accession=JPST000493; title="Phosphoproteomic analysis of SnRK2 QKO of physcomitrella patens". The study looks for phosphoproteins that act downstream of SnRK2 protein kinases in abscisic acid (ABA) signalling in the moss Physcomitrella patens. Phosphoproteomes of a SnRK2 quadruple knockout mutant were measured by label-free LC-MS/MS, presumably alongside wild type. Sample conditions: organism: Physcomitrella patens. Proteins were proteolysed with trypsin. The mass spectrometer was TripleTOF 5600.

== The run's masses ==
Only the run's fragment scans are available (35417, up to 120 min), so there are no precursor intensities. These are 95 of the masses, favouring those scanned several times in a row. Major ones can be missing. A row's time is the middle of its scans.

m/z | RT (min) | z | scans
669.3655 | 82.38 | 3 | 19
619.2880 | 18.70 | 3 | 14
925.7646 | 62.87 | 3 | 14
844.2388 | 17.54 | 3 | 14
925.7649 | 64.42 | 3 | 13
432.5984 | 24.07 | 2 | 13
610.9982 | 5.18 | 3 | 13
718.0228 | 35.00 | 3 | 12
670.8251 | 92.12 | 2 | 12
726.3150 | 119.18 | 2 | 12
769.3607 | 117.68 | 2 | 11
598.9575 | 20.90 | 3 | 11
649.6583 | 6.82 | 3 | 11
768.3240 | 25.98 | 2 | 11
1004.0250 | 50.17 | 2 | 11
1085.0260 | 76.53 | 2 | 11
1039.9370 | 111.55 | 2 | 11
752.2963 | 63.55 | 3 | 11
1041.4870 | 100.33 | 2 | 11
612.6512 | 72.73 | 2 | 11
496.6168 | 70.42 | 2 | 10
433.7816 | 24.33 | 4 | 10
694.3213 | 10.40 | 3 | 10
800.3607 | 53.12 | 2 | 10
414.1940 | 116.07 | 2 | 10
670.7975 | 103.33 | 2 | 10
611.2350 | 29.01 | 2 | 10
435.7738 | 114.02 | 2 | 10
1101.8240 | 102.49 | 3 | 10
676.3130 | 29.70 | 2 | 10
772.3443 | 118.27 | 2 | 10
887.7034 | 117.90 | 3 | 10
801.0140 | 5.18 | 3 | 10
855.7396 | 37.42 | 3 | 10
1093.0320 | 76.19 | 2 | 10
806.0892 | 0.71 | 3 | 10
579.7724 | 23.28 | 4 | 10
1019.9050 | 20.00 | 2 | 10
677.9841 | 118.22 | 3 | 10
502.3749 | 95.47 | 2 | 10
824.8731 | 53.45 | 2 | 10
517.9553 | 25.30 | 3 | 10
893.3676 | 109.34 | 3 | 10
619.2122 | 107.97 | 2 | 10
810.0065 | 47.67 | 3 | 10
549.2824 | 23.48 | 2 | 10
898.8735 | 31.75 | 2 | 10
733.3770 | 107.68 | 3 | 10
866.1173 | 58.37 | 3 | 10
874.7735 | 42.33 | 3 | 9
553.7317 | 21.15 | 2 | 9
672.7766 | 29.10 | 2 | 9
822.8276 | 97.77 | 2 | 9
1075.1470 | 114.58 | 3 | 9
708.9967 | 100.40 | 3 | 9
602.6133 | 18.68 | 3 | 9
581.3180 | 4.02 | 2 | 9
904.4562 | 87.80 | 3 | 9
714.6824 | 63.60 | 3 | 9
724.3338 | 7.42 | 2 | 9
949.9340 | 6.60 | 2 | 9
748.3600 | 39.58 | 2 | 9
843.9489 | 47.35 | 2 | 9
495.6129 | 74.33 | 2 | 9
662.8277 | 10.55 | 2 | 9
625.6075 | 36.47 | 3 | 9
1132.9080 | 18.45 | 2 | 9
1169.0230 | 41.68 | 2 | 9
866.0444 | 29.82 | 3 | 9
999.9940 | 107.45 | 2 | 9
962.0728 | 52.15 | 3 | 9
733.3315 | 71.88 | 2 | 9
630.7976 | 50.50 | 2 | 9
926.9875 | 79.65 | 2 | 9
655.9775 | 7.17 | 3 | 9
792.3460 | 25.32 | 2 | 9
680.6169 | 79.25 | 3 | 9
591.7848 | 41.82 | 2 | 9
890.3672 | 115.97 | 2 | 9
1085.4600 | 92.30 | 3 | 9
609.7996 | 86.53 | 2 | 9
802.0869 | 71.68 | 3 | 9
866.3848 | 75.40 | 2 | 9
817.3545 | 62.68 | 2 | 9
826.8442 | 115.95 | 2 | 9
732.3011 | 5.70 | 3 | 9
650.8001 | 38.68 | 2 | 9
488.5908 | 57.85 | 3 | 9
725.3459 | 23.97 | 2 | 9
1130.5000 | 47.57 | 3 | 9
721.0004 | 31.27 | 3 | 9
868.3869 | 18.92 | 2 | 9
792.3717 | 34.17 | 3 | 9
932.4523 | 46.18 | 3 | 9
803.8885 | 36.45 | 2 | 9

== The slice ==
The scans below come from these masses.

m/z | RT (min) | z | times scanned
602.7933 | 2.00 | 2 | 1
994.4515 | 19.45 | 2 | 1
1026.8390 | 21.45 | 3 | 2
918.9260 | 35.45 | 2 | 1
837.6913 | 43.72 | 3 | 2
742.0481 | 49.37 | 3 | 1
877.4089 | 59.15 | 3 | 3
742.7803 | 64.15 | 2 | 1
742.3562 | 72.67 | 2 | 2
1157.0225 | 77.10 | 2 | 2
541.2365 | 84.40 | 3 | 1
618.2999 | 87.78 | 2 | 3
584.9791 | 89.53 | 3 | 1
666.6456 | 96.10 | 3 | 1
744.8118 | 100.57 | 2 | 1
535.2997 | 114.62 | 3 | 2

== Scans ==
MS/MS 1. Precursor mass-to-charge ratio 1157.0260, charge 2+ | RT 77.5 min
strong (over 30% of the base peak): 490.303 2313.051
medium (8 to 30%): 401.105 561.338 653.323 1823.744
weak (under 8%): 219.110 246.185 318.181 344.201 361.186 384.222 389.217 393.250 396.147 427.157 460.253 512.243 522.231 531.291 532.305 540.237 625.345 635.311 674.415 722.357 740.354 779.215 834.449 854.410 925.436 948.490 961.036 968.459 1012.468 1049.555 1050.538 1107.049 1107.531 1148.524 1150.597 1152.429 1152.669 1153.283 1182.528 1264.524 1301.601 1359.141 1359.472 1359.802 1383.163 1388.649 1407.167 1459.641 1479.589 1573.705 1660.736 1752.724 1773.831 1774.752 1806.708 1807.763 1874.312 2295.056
Peptide matches:
1. HSDSIISNASC(triox)TTNC(cam)LAPFVK (probable, 90%)
Peak assignments:
| m/z | ion |
|---|---|
| 246.185 | y2 |
| 393.250 | y3 |
| 427.157 | b4 |
| 490.303 | y4 |
| 512.243 | a5 |
| 522.231 | b5-18 |
| 540.237 | b5 |
| 561.338 | y5 |
| 635.311 | b6-18 |
| 653.323 | b6 |
| 674.415 | y6 |
| 722.357 | b7-18 |
| 740.354 | b7 |
| 834.449 | y7 |
| 854.410 | b8 |
| 925.436 | b9 |
| 948.490 | y8 |
| 1012.468 | b10 |
| 1049.555 | y9 |
| 1148.524 | parent-17(2+) |
| 1150.597 | y10 |
| 1264.524 | b12 |
| 1301.601 | y11 |
| 1459.641 | y13 |
| 1479.589 | b14 |
| 1573.705 | y14 |
| 1660.736 | y15 |
| 1752.724 | b16 |
| 1773.831 | y16 |
| 1806.708 | b17-17 |
| 1823.744 | b17 |
| 2313.051 | parent |

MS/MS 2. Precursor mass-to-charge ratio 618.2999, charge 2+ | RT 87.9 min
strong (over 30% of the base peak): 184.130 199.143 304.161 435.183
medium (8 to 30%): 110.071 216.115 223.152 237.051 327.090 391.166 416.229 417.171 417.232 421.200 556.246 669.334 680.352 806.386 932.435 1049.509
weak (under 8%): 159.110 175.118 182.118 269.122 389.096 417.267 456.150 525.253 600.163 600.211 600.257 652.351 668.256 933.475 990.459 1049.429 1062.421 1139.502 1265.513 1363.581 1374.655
Peptide matches:
1. SVGWHIHDER (secure, 99%)
Peak assignments:
| m/z | ion |
|---|---|
| 110.071 | immonium H |
| 159.110 | a2 |
| 175.118 | y1 |
| 304.161 | y2 |
| 525.253 | y8(2+) |
| 556.246 | y4 |
| 669.334 | y5 |
| 680.352 | b6 |
| 806.386 | y6 |
| 932.435 | b8 |
| 1049.509 | y8 |

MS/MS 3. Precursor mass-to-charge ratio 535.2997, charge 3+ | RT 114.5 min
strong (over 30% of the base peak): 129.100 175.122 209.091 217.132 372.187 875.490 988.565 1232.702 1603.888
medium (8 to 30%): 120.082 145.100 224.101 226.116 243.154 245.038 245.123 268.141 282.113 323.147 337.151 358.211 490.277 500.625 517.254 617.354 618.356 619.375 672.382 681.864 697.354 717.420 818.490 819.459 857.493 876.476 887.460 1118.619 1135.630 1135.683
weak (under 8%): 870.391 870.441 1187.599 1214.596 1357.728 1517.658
Peptide matches:
1. NKEPFIGTVKSVER (secure, 99%)
Peak assignments:
| m/z | ion |
|---|---|
| 120.082 | immonium F |
| 175.122 | y1 |
| 226.116 | b2-17 |
| 358.211 | int PFI |
| 372.187 | b3 |
| 618.356 | y5 |
| 672.382 | y12-18(2+) |
| 717.420 | y6 |
| 857.493 | y8-18 |
| 870.441 | b8-17 |
| 875.490 | y8 |
| 887.460 | b8 |
| 988.565 | y9 |
| 1118.619 | y10-17 |
| 1135.630 | y10 |
| 1232.702 | y11 |

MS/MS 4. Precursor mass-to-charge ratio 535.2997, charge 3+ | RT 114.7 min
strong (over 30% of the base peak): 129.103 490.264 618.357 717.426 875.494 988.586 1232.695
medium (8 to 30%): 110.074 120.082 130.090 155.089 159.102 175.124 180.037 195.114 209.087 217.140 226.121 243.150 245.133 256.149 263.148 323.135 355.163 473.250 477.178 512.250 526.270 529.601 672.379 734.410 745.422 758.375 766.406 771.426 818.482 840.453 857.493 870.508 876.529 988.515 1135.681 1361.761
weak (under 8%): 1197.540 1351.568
Same precursor as scan 3 and at about the same time. Shared peaks include that scan's y5, y6, y8, y9 and y11.
Peptide matches:
1. NKEPFIGTVKSVER (secure, 99%)
Peak assignments:
| m/z | ion |
|---|---|
| 120.082 | immonium F |
| 226.121 | b2-17 |
| 243.150 | b2 |
| 355.163 | b3-17 |
| 490.264 | y4 |
| 618.357 | y5 |
| 672.379 | y12-18(2+) |
| 717.426 | y6 |
| 745.422 | y13(2+) |
| 818.482 | y7 |
| 857.493 | y8-18 |
| 875.494 | y8 |
| 988.586 | y9 |
| 1232.695 | y11 |
| 1361.761 | y12 |

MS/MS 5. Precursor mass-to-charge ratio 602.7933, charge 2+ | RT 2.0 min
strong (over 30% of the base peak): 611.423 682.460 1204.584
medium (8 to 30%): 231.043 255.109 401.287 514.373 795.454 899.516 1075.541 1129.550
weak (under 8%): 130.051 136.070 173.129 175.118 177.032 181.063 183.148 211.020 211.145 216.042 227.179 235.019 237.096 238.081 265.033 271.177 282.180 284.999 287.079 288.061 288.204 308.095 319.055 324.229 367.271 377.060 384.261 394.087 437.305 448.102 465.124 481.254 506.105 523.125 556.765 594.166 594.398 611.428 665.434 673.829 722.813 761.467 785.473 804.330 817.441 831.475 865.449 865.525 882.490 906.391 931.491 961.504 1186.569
Peptide matches:
1. NC(gsh)APIILR (probable, 85%)
Peak assignments:
| m/z | ion |
|---|---|
| 175.118 | y1 |
| 183.148 | int PI-28 |
| 211.145 | int PI |
| 271.177 | y2-17 |
| 282.180 | int API |
| 288.204 | y2 |
| 324.229 | int PII |
| 384.261 | y3-17 |
| 401.287 | y3 |
| 506.105 | b2-17 |
| 514.373 | y4 |
| 523.125 | b2 |
| 594.166 | b3 |
| 594.398 | y5-17 |
| 611.423 | y5 |
| 665.434 | y6-17 |
| 682.460 | y6 |
| 1204.584 | parent |

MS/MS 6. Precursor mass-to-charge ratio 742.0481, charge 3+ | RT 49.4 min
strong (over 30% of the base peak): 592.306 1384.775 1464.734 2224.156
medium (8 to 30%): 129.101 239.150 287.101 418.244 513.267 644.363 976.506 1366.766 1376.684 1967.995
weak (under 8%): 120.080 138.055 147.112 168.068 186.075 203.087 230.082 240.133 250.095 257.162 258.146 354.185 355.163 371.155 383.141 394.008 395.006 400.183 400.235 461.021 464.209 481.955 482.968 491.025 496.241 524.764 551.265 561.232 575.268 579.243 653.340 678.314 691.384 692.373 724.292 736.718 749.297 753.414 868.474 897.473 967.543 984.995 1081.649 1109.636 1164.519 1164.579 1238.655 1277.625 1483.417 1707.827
Peptide matches:
1. KQPGTDAHVNSLGDLVPFSNK (probable, 90%)
Peak assignments:
| m/z | ion |
|---|---|
| 120.080 | b2-18(2+) |
| 129.101 | y1-18 |
| 147.112 | y1 |
| 239.150 | b2-18 |
| 240.133 | b2-17 |
| 257.162 | b2 |
| 524.764 | b10(2+) |
| 592.306 | y5 |
| 653.340 | b13(2+) |
| 691.384 | y6 |
| 976.506 | y9 |
| 1967.995 | y19 |
| 2224.156 | parent |

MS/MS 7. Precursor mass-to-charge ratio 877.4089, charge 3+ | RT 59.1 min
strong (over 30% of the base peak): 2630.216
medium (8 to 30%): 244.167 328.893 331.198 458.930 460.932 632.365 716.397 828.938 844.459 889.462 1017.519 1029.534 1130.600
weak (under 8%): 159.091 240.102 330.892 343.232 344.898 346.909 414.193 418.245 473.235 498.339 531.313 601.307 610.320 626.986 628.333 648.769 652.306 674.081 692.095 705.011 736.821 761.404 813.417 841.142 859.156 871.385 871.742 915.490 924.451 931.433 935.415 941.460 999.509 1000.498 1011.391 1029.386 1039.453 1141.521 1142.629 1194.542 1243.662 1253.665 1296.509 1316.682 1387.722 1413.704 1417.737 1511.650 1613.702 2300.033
Peptide matches:
1. KTSFSHSSS(ph)PSTWLQQETSISPK (uncertain, 50%)
2. KTSFSHS(ph)SSPSTWLQQETSISPK (outside chance, 20%)
3. KTSFSHSS(ph)SPSTWLQQETSISPK (outside chance, 10%)
Positional isomers that this scan does not fully resolve.
Peak assignments for the leading candidate:
| m/z | ion |
|---|---|
| 159.091 | immonium W |
| 244.167 | y2 |
| 331.198 | y3 |
| 531.313 | y5 |
| 632.365 | y6 |
| 648.769 | b12-18(2+) |
| 761.404 | y7 |
| 871.385 | b15(2+) |
| 871.742 | parent-17(3+) |
| 889.462 | y8 |
| 931.433 | b9-98 |
| 935.415 | b16(2+) |
| 999.509 | y9-18 |
| 1000.498 | y9-17 |
| 1011.391 | b9-18 |
| 1017.519 | y9 |
| 1130.600 | y10 |
| 1141.521 | b20-18(2+) |
| 1296.509 | b12-18 |
| 1316.682 | y11 |
| 1417.737 | y12 |
| 1613.702 | b14 |
| 2300.033 | b20 |
| 2630.216 | parent |

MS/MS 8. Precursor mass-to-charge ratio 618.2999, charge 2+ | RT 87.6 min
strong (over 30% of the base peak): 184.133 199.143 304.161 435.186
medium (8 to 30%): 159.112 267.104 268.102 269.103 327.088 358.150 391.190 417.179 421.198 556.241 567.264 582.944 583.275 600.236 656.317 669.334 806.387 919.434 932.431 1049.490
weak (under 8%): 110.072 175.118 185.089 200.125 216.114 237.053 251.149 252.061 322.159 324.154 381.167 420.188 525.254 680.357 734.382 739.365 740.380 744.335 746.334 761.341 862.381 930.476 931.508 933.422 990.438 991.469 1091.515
The same precursor as scan 2 and at about the same time. Recurring here: that scan's b8, y1, y2, y4, y5, y6, y8 and y8(2+).
Peptide matches:
1. SVGWHIHDER (secure, 99%)
Peak assignments:
| m/z | ion |
|---|---|
| 110.072 | immonium H |
| 159.112 | a2 |
| 175.118 | y1 |
| 304.161 | y2 |
| 381.167 | int GWH |
| 525.254 | y8(2+) |
| 556.241 | y4 |
| 567.264 | b5 |
| 669.334 | y5 |
| 680.357 | b6 |
| 806.387 | y6 |
| 932.431 | b8 |
| 1049.490 | y8 |

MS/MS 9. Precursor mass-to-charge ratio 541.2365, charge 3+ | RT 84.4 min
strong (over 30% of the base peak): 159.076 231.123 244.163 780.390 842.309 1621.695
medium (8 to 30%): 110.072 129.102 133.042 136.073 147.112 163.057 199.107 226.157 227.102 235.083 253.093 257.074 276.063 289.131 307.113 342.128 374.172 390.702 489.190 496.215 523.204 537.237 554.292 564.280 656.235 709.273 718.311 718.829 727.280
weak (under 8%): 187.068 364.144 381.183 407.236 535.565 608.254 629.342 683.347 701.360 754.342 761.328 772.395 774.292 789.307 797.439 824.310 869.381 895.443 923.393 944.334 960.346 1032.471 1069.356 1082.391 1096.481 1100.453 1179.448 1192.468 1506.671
Peptide matches:
1. DAC(cam)DKHDPEFYPK (secure, 99%)
Peak assignments:
| m/z | ion |
|---|---|
| 110.072 | immonium H |
| 129.102 | y1-18 |
| 133.042 | immonium C(cam) |
| 136.073 | immonium Y |
| 147.112 | y1 |
| 159.076 | a2 |
| 187.068 | b2 |
| 199.107 | int PE-28 |
| 227.102 | int PE |
| 244.163 | y2 |
| 253.093 | int HD |
| 276.063 | int C(cam)D |
| 342.128 | int DPE |
| 364.144 | b6(2+) |
| 374.172 | int PEF |
| 390.702 | y6(2+) |
| 407.236 | y3 |
| 496.215 | int DKHD |
| 535.565 | parent-17(3+) |
| 554.292 | y4 |
| 683.347 | y5 |
| 709.273 | b6-18 |
| 718.311 | y11(2+) |
| 727.280 | b6 |
| 780.390 | y6 |
| 824.310 | b7-18 |
| 842.309 | b7 |
| 1032.471 | y8 |
| 1506.671 | y12 |
| 1621.695 | parent |

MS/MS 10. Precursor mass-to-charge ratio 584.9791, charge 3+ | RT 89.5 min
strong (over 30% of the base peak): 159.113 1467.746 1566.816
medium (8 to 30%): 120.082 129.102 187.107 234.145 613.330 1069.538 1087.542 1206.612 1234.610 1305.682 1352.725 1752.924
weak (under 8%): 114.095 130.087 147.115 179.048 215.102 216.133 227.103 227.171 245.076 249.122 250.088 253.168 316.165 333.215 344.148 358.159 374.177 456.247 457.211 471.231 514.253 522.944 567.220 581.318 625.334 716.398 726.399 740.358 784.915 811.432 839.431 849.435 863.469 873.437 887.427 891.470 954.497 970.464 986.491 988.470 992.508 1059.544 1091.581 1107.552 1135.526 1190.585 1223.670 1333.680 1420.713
Peptide matches:
1. SVVDELRPEFTFVSK (secure, 99%)
Peak assignments:
| m/z | ion |
|---|---|
| 120.082 | immonium F |
| 129.102 | y1-18 |
| 130.087 | y1-17 |
| 147.115 | y1 |
| 159.113 | a2 |
| 187.107 | b2 |
| 215.102 | int VD |
| 216.133 | y2-18 |
| 227.103 | int PE |
| 234.145 | y2 |
| 245.076 | int DE |
| 249.122 | int FT |
| 333.215 | y3 |
| 344.148 | int VDE |
| 358.159 | int DEL |
| 522.944 | y13(3+) |
| 839.431 | y7-18 |
| 954.497 | y8 |
| 1223.670 | y10 |
| 1352.725 | y11 |
| 1420.713 | b12 |
| 1467.746 | y12 |
| 1566.816 | y13 |
| 1752.924 | parent |

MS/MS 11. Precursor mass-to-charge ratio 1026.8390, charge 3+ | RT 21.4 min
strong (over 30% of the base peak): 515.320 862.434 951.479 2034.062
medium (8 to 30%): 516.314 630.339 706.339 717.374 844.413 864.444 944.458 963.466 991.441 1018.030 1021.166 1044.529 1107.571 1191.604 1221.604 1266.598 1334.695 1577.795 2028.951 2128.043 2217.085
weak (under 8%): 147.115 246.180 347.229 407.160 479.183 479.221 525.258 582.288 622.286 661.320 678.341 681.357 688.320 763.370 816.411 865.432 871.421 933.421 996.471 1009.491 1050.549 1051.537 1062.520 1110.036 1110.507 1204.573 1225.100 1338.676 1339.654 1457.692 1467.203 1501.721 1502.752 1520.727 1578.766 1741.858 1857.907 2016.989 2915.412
Peptide matches:
1. YSVEQVGVTVEFYGGELNGVSFSDPATVK (secure, 99%)
Peak assignments:
| m/z | ion |
|---|---|
| 147.115 | y1 |
| 246.180 | y2 |
| 347.229 | y3 |
| 407.160 | int YGGE |
| 479.221 | b4 |
| 515.320 | y5 |
| 630.339 | y6 |
| 688.320 | b6-18 |
| 706.339 | b6 |
| 717.374 | y7 |
| 763.370 | b7 |
| 844.413 | b8-18 |
| 862.434 | b8 |
| 864.444 | y8 |
| 944.458 | y18(2+) |
| 951.479 | y9 |
| 963.466 | b9 |
| 1021.166 | parent-17(3+) |
| 1044.529 | b10-18 |
| 1050.549 | y10 |
| 1107.571 | y11 |
| 1191.604 | b11 |
| 1204.573 | y12-17 |
| 1221.604 | y12 |
| 1334.695 | y13 |
| 1338.676 | b12 |
| 1501.721 | b13 |
| 1502.752 | y15-18 |
| 1577.795 | y16 |
| 1857.907 | b17 |
| 2016.989 | y19 |
| 2028.951 | b19 |
| 2128.043 | b20 |
| 2217.085 | y21 |
| 2915.412 | y28 |

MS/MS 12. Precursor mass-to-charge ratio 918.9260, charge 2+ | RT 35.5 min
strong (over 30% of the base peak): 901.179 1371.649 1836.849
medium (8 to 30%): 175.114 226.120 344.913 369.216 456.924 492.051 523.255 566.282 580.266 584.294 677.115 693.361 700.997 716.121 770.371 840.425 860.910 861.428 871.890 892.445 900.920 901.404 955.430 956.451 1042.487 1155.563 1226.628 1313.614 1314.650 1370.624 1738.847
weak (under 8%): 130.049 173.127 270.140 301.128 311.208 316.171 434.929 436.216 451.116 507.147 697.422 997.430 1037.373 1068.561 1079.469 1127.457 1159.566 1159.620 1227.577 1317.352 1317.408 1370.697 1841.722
Peptide matches:
1. S(ph)LSVGSALSDFLGSSSSR (uncertain, 50%)
2. SLS(ph)VGSALSDFLGSSSSR (outside chance, 35%)
3. SLSVGS(ph)ALSDFLGSSSSR (outside chance, 15%)
Positional isomers that this scan does not fully resolve.
Peak assignments for the leading candidate:
| m/z | ion |
|---|---|
| 270.140 | b3-98 |
| 369.216 | b4-98 |
| 436.216 | y4 |
| 523.255 | y5 |
| 580.266 | y6 |
| 584.294 | b7-98 |
| 693.361 | y7 |
| 770.371 | y16-17(2+) |
| 840.425 | y8 |
| 955.430 | y9 |
| 997.430 | b10 |
| 1042.487 | y10 |
| 1155.563 | y11 |
| 1159.620 | b12-98 |
| 1313.614 | y13 |
| 1836.849 | parent |

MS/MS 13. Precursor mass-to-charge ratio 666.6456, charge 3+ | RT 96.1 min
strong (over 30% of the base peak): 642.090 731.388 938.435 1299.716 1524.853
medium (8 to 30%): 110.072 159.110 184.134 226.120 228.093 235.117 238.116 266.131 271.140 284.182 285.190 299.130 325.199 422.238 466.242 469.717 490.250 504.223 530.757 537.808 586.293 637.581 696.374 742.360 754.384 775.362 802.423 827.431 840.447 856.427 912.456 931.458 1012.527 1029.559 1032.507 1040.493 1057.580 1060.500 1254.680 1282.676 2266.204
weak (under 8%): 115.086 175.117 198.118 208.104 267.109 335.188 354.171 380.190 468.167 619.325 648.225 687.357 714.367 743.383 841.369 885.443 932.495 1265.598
Peptide matches:
1. RPAPPPDAEEPDS(ph)PTTIK (uncertain, 50%)
2. RPAPPPDAEEPDSPT(ph)TIK (outside chance, 20%)
3. RPAPPPDAEEPDSPTT(ph)IK (outside chance, 15%)
Positional isomers that this scan does not fully resolve.
Peak assignments for the leading candidate:
| m/z | ion |
|---|---|
| 325.199 | b3 |
| 466.242 | b9(2+) |
| 469.717 | y8(2+) |
| 530.757 | b10(2+) |
| 714.367 | b7-17 |
| 731.388 | b7 |
| 743.383 | y7-98 |
| 802.423 | b8 |
| 840.447 | y8-98 |
| 841.369 | y7 |
| 931.458 | b9 |
| 938.435 | y8 |
| 1032.507 | a10 |
| 1060.500 | b10 |

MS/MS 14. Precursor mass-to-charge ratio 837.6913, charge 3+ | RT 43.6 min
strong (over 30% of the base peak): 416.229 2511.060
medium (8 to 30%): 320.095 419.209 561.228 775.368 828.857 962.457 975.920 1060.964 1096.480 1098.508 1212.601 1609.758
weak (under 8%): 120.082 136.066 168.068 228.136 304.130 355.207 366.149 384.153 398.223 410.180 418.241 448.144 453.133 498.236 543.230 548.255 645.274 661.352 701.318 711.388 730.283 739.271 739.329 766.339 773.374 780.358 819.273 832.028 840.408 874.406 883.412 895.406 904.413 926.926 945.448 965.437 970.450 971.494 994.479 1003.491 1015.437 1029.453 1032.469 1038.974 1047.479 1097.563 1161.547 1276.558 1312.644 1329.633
Peptide matches:
1. GDM(ox)AGLSSS(ph)PHVDGSLENLEPM(ox)R (favoured, 75%)
2. GDM(ox)AGLSS(ph)SPHVDGSLENLEPM(ox)R (outside chance, 25%)
Positional isomers that this scan does not fully resolve.
Peak assignments for the leading candidate:
| m/z | ion |
|---|---|
| 320.095 | b3 |
| 355.207 | y3-64 |
| 419.209 | y3 |
| 448.144 | b5 |
| 543.230 | b6-18 |
| 548.255 | y4 |
| 561.228 | b6 |
| 775.368 | y6 |
| 832.028 | parent-17(3+) |
| 883.412 | y16-98(2+) |
| 904.413 | y7 |
| 926.926 | y17-98(2+) |
| 975.920 | y17(2+) |
| 1032.469 | y18(2+) |
| 1047.479 | y20-98(2+) |
| 1060.964 | y19(2+) |
| 1096.480 | y20(2+) |
| 1161.547 | y10 |
| 1276.558 | y11 |
| 1609.758 | y14 |

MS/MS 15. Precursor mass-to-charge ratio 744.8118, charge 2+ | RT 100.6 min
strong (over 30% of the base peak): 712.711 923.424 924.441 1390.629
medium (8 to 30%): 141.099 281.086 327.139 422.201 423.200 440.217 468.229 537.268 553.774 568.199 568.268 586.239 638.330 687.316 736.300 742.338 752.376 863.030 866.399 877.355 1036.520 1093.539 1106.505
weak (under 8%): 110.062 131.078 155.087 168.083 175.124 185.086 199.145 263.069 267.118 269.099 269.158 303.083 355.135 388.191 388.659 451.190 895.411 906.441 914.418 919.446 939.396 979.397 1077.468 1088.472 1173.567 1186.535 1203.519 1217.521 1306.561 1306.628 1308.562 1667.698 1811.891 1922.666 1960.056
Peptide matches:
1. NS(ph)NGIGNNTSGAFR (secure, 99%)
Peak assignments:
| m/z | ion |
|---|---|
| 355.135 | b4-98 |
| 468.229 | b5-98 |
| 537.268 | y5 |
| 638.330 | y6 |
| 736.300 | parent-17(2+) |
| 752.376 | y7 |
| 866.399 | y8 |
| 923.424 | y9 |
| 1036.520 | y10 |
| 1093.539 | y11 |

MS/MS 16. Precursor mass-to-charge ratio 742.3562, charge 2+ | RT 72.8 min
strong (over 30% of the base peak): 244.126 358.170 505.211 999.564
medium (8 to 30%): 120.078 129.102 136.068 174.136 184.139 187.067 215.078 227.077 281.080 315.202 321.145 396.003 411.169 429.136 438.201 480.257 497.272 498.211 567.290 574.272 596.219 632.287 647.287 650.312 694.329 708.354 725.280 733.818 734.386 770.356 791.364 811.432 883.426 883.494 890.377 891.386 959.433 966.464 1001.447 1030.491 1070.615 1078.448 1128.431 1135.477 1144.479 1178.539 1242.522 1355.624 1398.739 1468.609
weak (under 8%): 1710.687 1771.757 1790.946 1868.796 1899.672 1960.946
Peptide matches:
1. KIFGFEDSSAASQP (favoured, 65%)
Peak assignments:
| m/z | ion |
|---|---|
| 120.078 | immonium F |
| 244.126 | y2 |
| 647.287 | y7 |
| 891.386 | y9 |
| 1078.448 | y11-17 |
| 1242.522 | y12 |
| 1355.624 | y13 |

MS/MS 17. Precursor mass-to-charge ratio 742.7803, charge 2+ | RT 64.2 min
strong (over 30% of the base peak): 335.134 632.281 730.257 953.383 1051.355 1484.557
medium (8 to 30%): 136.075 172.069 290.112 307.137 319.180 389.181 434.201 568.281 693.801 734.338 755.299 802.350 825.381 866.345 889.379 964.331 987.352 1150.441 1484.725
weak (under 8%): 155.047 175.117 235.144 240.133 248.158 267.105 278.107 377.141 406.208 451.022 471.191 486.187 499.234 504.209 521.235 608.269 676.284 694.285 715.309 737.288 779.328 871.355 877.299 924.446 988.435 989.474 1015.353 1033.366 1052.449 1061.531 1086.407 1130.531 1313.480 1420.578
Peptide matches:
1. GNYVSSM(ox)PSM(ox)GS(ph)R (favoured, 75%)
2. GNYVSSM(ox)PS(ph)M(ox)GSR (outside chance, 25%)
Positional isomers that this scan does not fully resolve.
Peak assignments for the leading candidate:
| m/z | ion |
|---|---|
| 136.075 | immonium Y |
| 155.047 | b2-17 |
| 172.069 | b2 |
| 175.117 | y1 |
| 307.137 | a3 |
| 335.134 | b3 |
| 406.208 | a4 |
| 434.201 | b4 |
| 504.209 | b5-17 |
| 521.235 | b5 |
| 608.269 | b6 |
| 632.281 | y6-98 |
| 693.801 | parent-98(2+) |
| 730.257 | y6 |
| 737.288 | b7-18 |
| 755.299 | b7 |
| 779.328 | y7-98 |
| 866.345 | y8-98 |
| 877.299 | y7 |
| 953.383 | y9-98 |
| 964.331 | y8 |
| 987.352 | y9-64 |
| 1033.366 | y9-18 |
| 1051.355 | y9 |
| 1052.449 | y10-98 |
| 1086.407 | b10 |
| 1150.441 | y10 |
| 1313.480 | y11 |
| 1484.557 | parent |

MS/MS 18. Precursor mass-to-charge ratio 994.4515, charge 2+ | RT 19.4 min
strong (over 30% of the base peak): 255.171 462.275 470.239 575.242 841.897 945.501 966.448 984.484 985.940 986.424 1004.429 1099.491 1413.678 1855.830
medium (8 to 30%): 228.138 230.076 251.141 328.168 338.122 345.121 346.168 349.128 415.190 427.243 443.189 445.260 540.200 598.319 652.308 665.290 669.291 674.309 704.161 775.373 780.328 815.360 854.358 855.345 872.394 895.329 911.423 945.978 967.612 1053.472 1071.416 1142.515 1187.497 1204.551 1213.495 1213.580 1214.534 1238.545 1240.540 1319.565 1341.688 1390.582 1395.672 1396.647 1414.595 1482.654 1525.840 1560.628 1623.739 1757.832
Peptide matches:
1. NLNQQADSIDNTVDNNVN (secure, 99%)
Peak assignments:
| m/z | ion |
|---|---|
| 228.138 | b2 |
| 230.076 | int DN |
| 346.168 | y3 |
| 443.189 | y4-17 |
| 470.239 | b4 |
| 575.242 | y5 |
| 652.308 | b6-17 |
| 674.309 | y6 |
| 775.373 | y7 |
| 854.358 | b8-17 |
| 966.448 | b9-18 |
| 984.484 | b9 |
| 985.940 | parent-17(2+) |
| 986.424 | y9-18 |
| 1004.429 | y9 |
| 1099.491 | b10 |
| 1187.497 | y11-17 |
| 1204.551 | y11 |
| 1319.565 | y12 |
| 1390.582 | y13 |
| 1395.672 | b13-18 |
| 1396.647 | b13-17 |
| 1413.678 | b13 |
| 1855.830 | b17 |

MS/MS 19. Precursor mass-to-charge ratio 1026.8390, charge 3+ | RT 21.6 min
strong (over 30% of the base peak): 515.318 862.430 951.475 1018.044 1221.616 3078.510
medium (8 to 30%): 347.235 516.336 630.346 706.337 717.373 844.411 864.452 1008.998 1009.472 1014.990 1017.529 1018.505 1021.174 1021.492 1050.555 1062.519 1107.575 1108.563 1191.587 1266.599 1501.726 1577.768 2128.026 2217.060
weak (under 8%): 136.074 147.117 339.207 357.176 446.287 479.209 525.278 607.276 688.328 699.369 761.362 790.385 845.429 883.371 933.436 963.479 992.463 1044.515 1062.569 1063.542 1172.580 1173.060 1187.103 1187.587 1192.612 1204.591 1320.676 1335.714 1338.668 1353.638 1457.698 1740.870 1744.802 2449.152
Same precursor as scan 11 and at about the same time. Shared peaks include that scan's y7, y8, y9, y10, y11, y12, y16 and y21.
Peptide matches:
1. YSVEQVGVTVEFYGGELNGVSFSDPATVK (secure, 99%)
Peak assignments:
| m/z | ion |
|---|---|
| 136.074 | immonium Y |
| 347.235 | y3 |
| 357.176 | int VEQ |
| 479.209 | b4 |
| 515.318 | y5 |
| 607.276 | b5 |
| 630.346 | y6 |
| 688.328 | b6-18 |
| 699.369 | y7-18 |
| 706.337 | b6 |
| 717.373 | y7 |
| 844.411 | b8-18 |
| 862.430 | b8 |
| 864.452 | y8 |
| 951.475 | y9 |
| 963.479 | b9 |
| 1008.998 | y19(2+) |
| 1021.174 | parent-17(3+) |
| 1044.515 | b10-18 |
| 1050.555 | y10 |
| 1107.575 | y11 |
| 1187.103 | y23(2+) |
| 1191.587 | b11 |
| 1204.591 | y12-17 |
| 1221.616 | y12 |
| 1338.668 | b12 |
| 1501.726 | b13 |
| 1577.768 | y16 |
| 1740.870 | y17 |
| 1744.802 | b16 |
| 2128.026 | b20 |
| 2217.060 | y21 |
| 2449.152 | b23 |
| 3078.510 | parent |

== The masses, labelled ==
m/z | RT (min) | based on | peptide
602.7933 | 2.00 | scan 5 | NC(gsh)APIILR
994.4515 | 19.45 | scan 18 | NLNQQADSIDNTVDNNVN
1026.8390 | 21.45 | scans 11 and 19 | YSVEQVGVTVEFYGGELNGVSFSDPATVK
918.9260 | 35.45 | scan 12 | S(ph)LSVGSALSDFLGSSSSR (site uncertain)
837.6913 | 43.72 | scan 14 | GDM(ox)AGLSSS(ph)PHVDGSLENLEPM(ox)R (site uncertain)
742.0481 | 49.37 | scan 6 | KQPGTDAHVNSLGDLVPFSNK
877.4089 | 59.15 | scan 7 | KTSFSHSSS(ph)PSTWLQQETSISPK (site uncertain)
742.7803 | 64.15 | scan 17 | GNYVSSM(ox)PSM(ox)GS(ph)R (site uncertain)
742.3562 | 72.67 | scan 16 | KIFGFEDSSAASQP (uncertain)
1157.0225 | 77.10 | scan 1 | HSDSIISNASC(triox)TTNC(cam)LAPFVK
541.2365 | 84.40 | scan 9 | DAC(cam)DKHDPEFYPK
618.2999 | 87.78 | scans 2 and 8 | SVGWHIHDER
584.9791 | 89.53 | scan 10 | SVVDELRPEFTFVSK
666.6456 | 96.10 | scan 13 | RPAPPPDAEEPDS(ph)PTTIK (site uncertain)
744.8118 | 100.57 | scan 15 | NS(ph)NGIGNNTSGAFR
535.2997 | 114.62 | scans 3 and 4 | NKEPFIGTVKSVER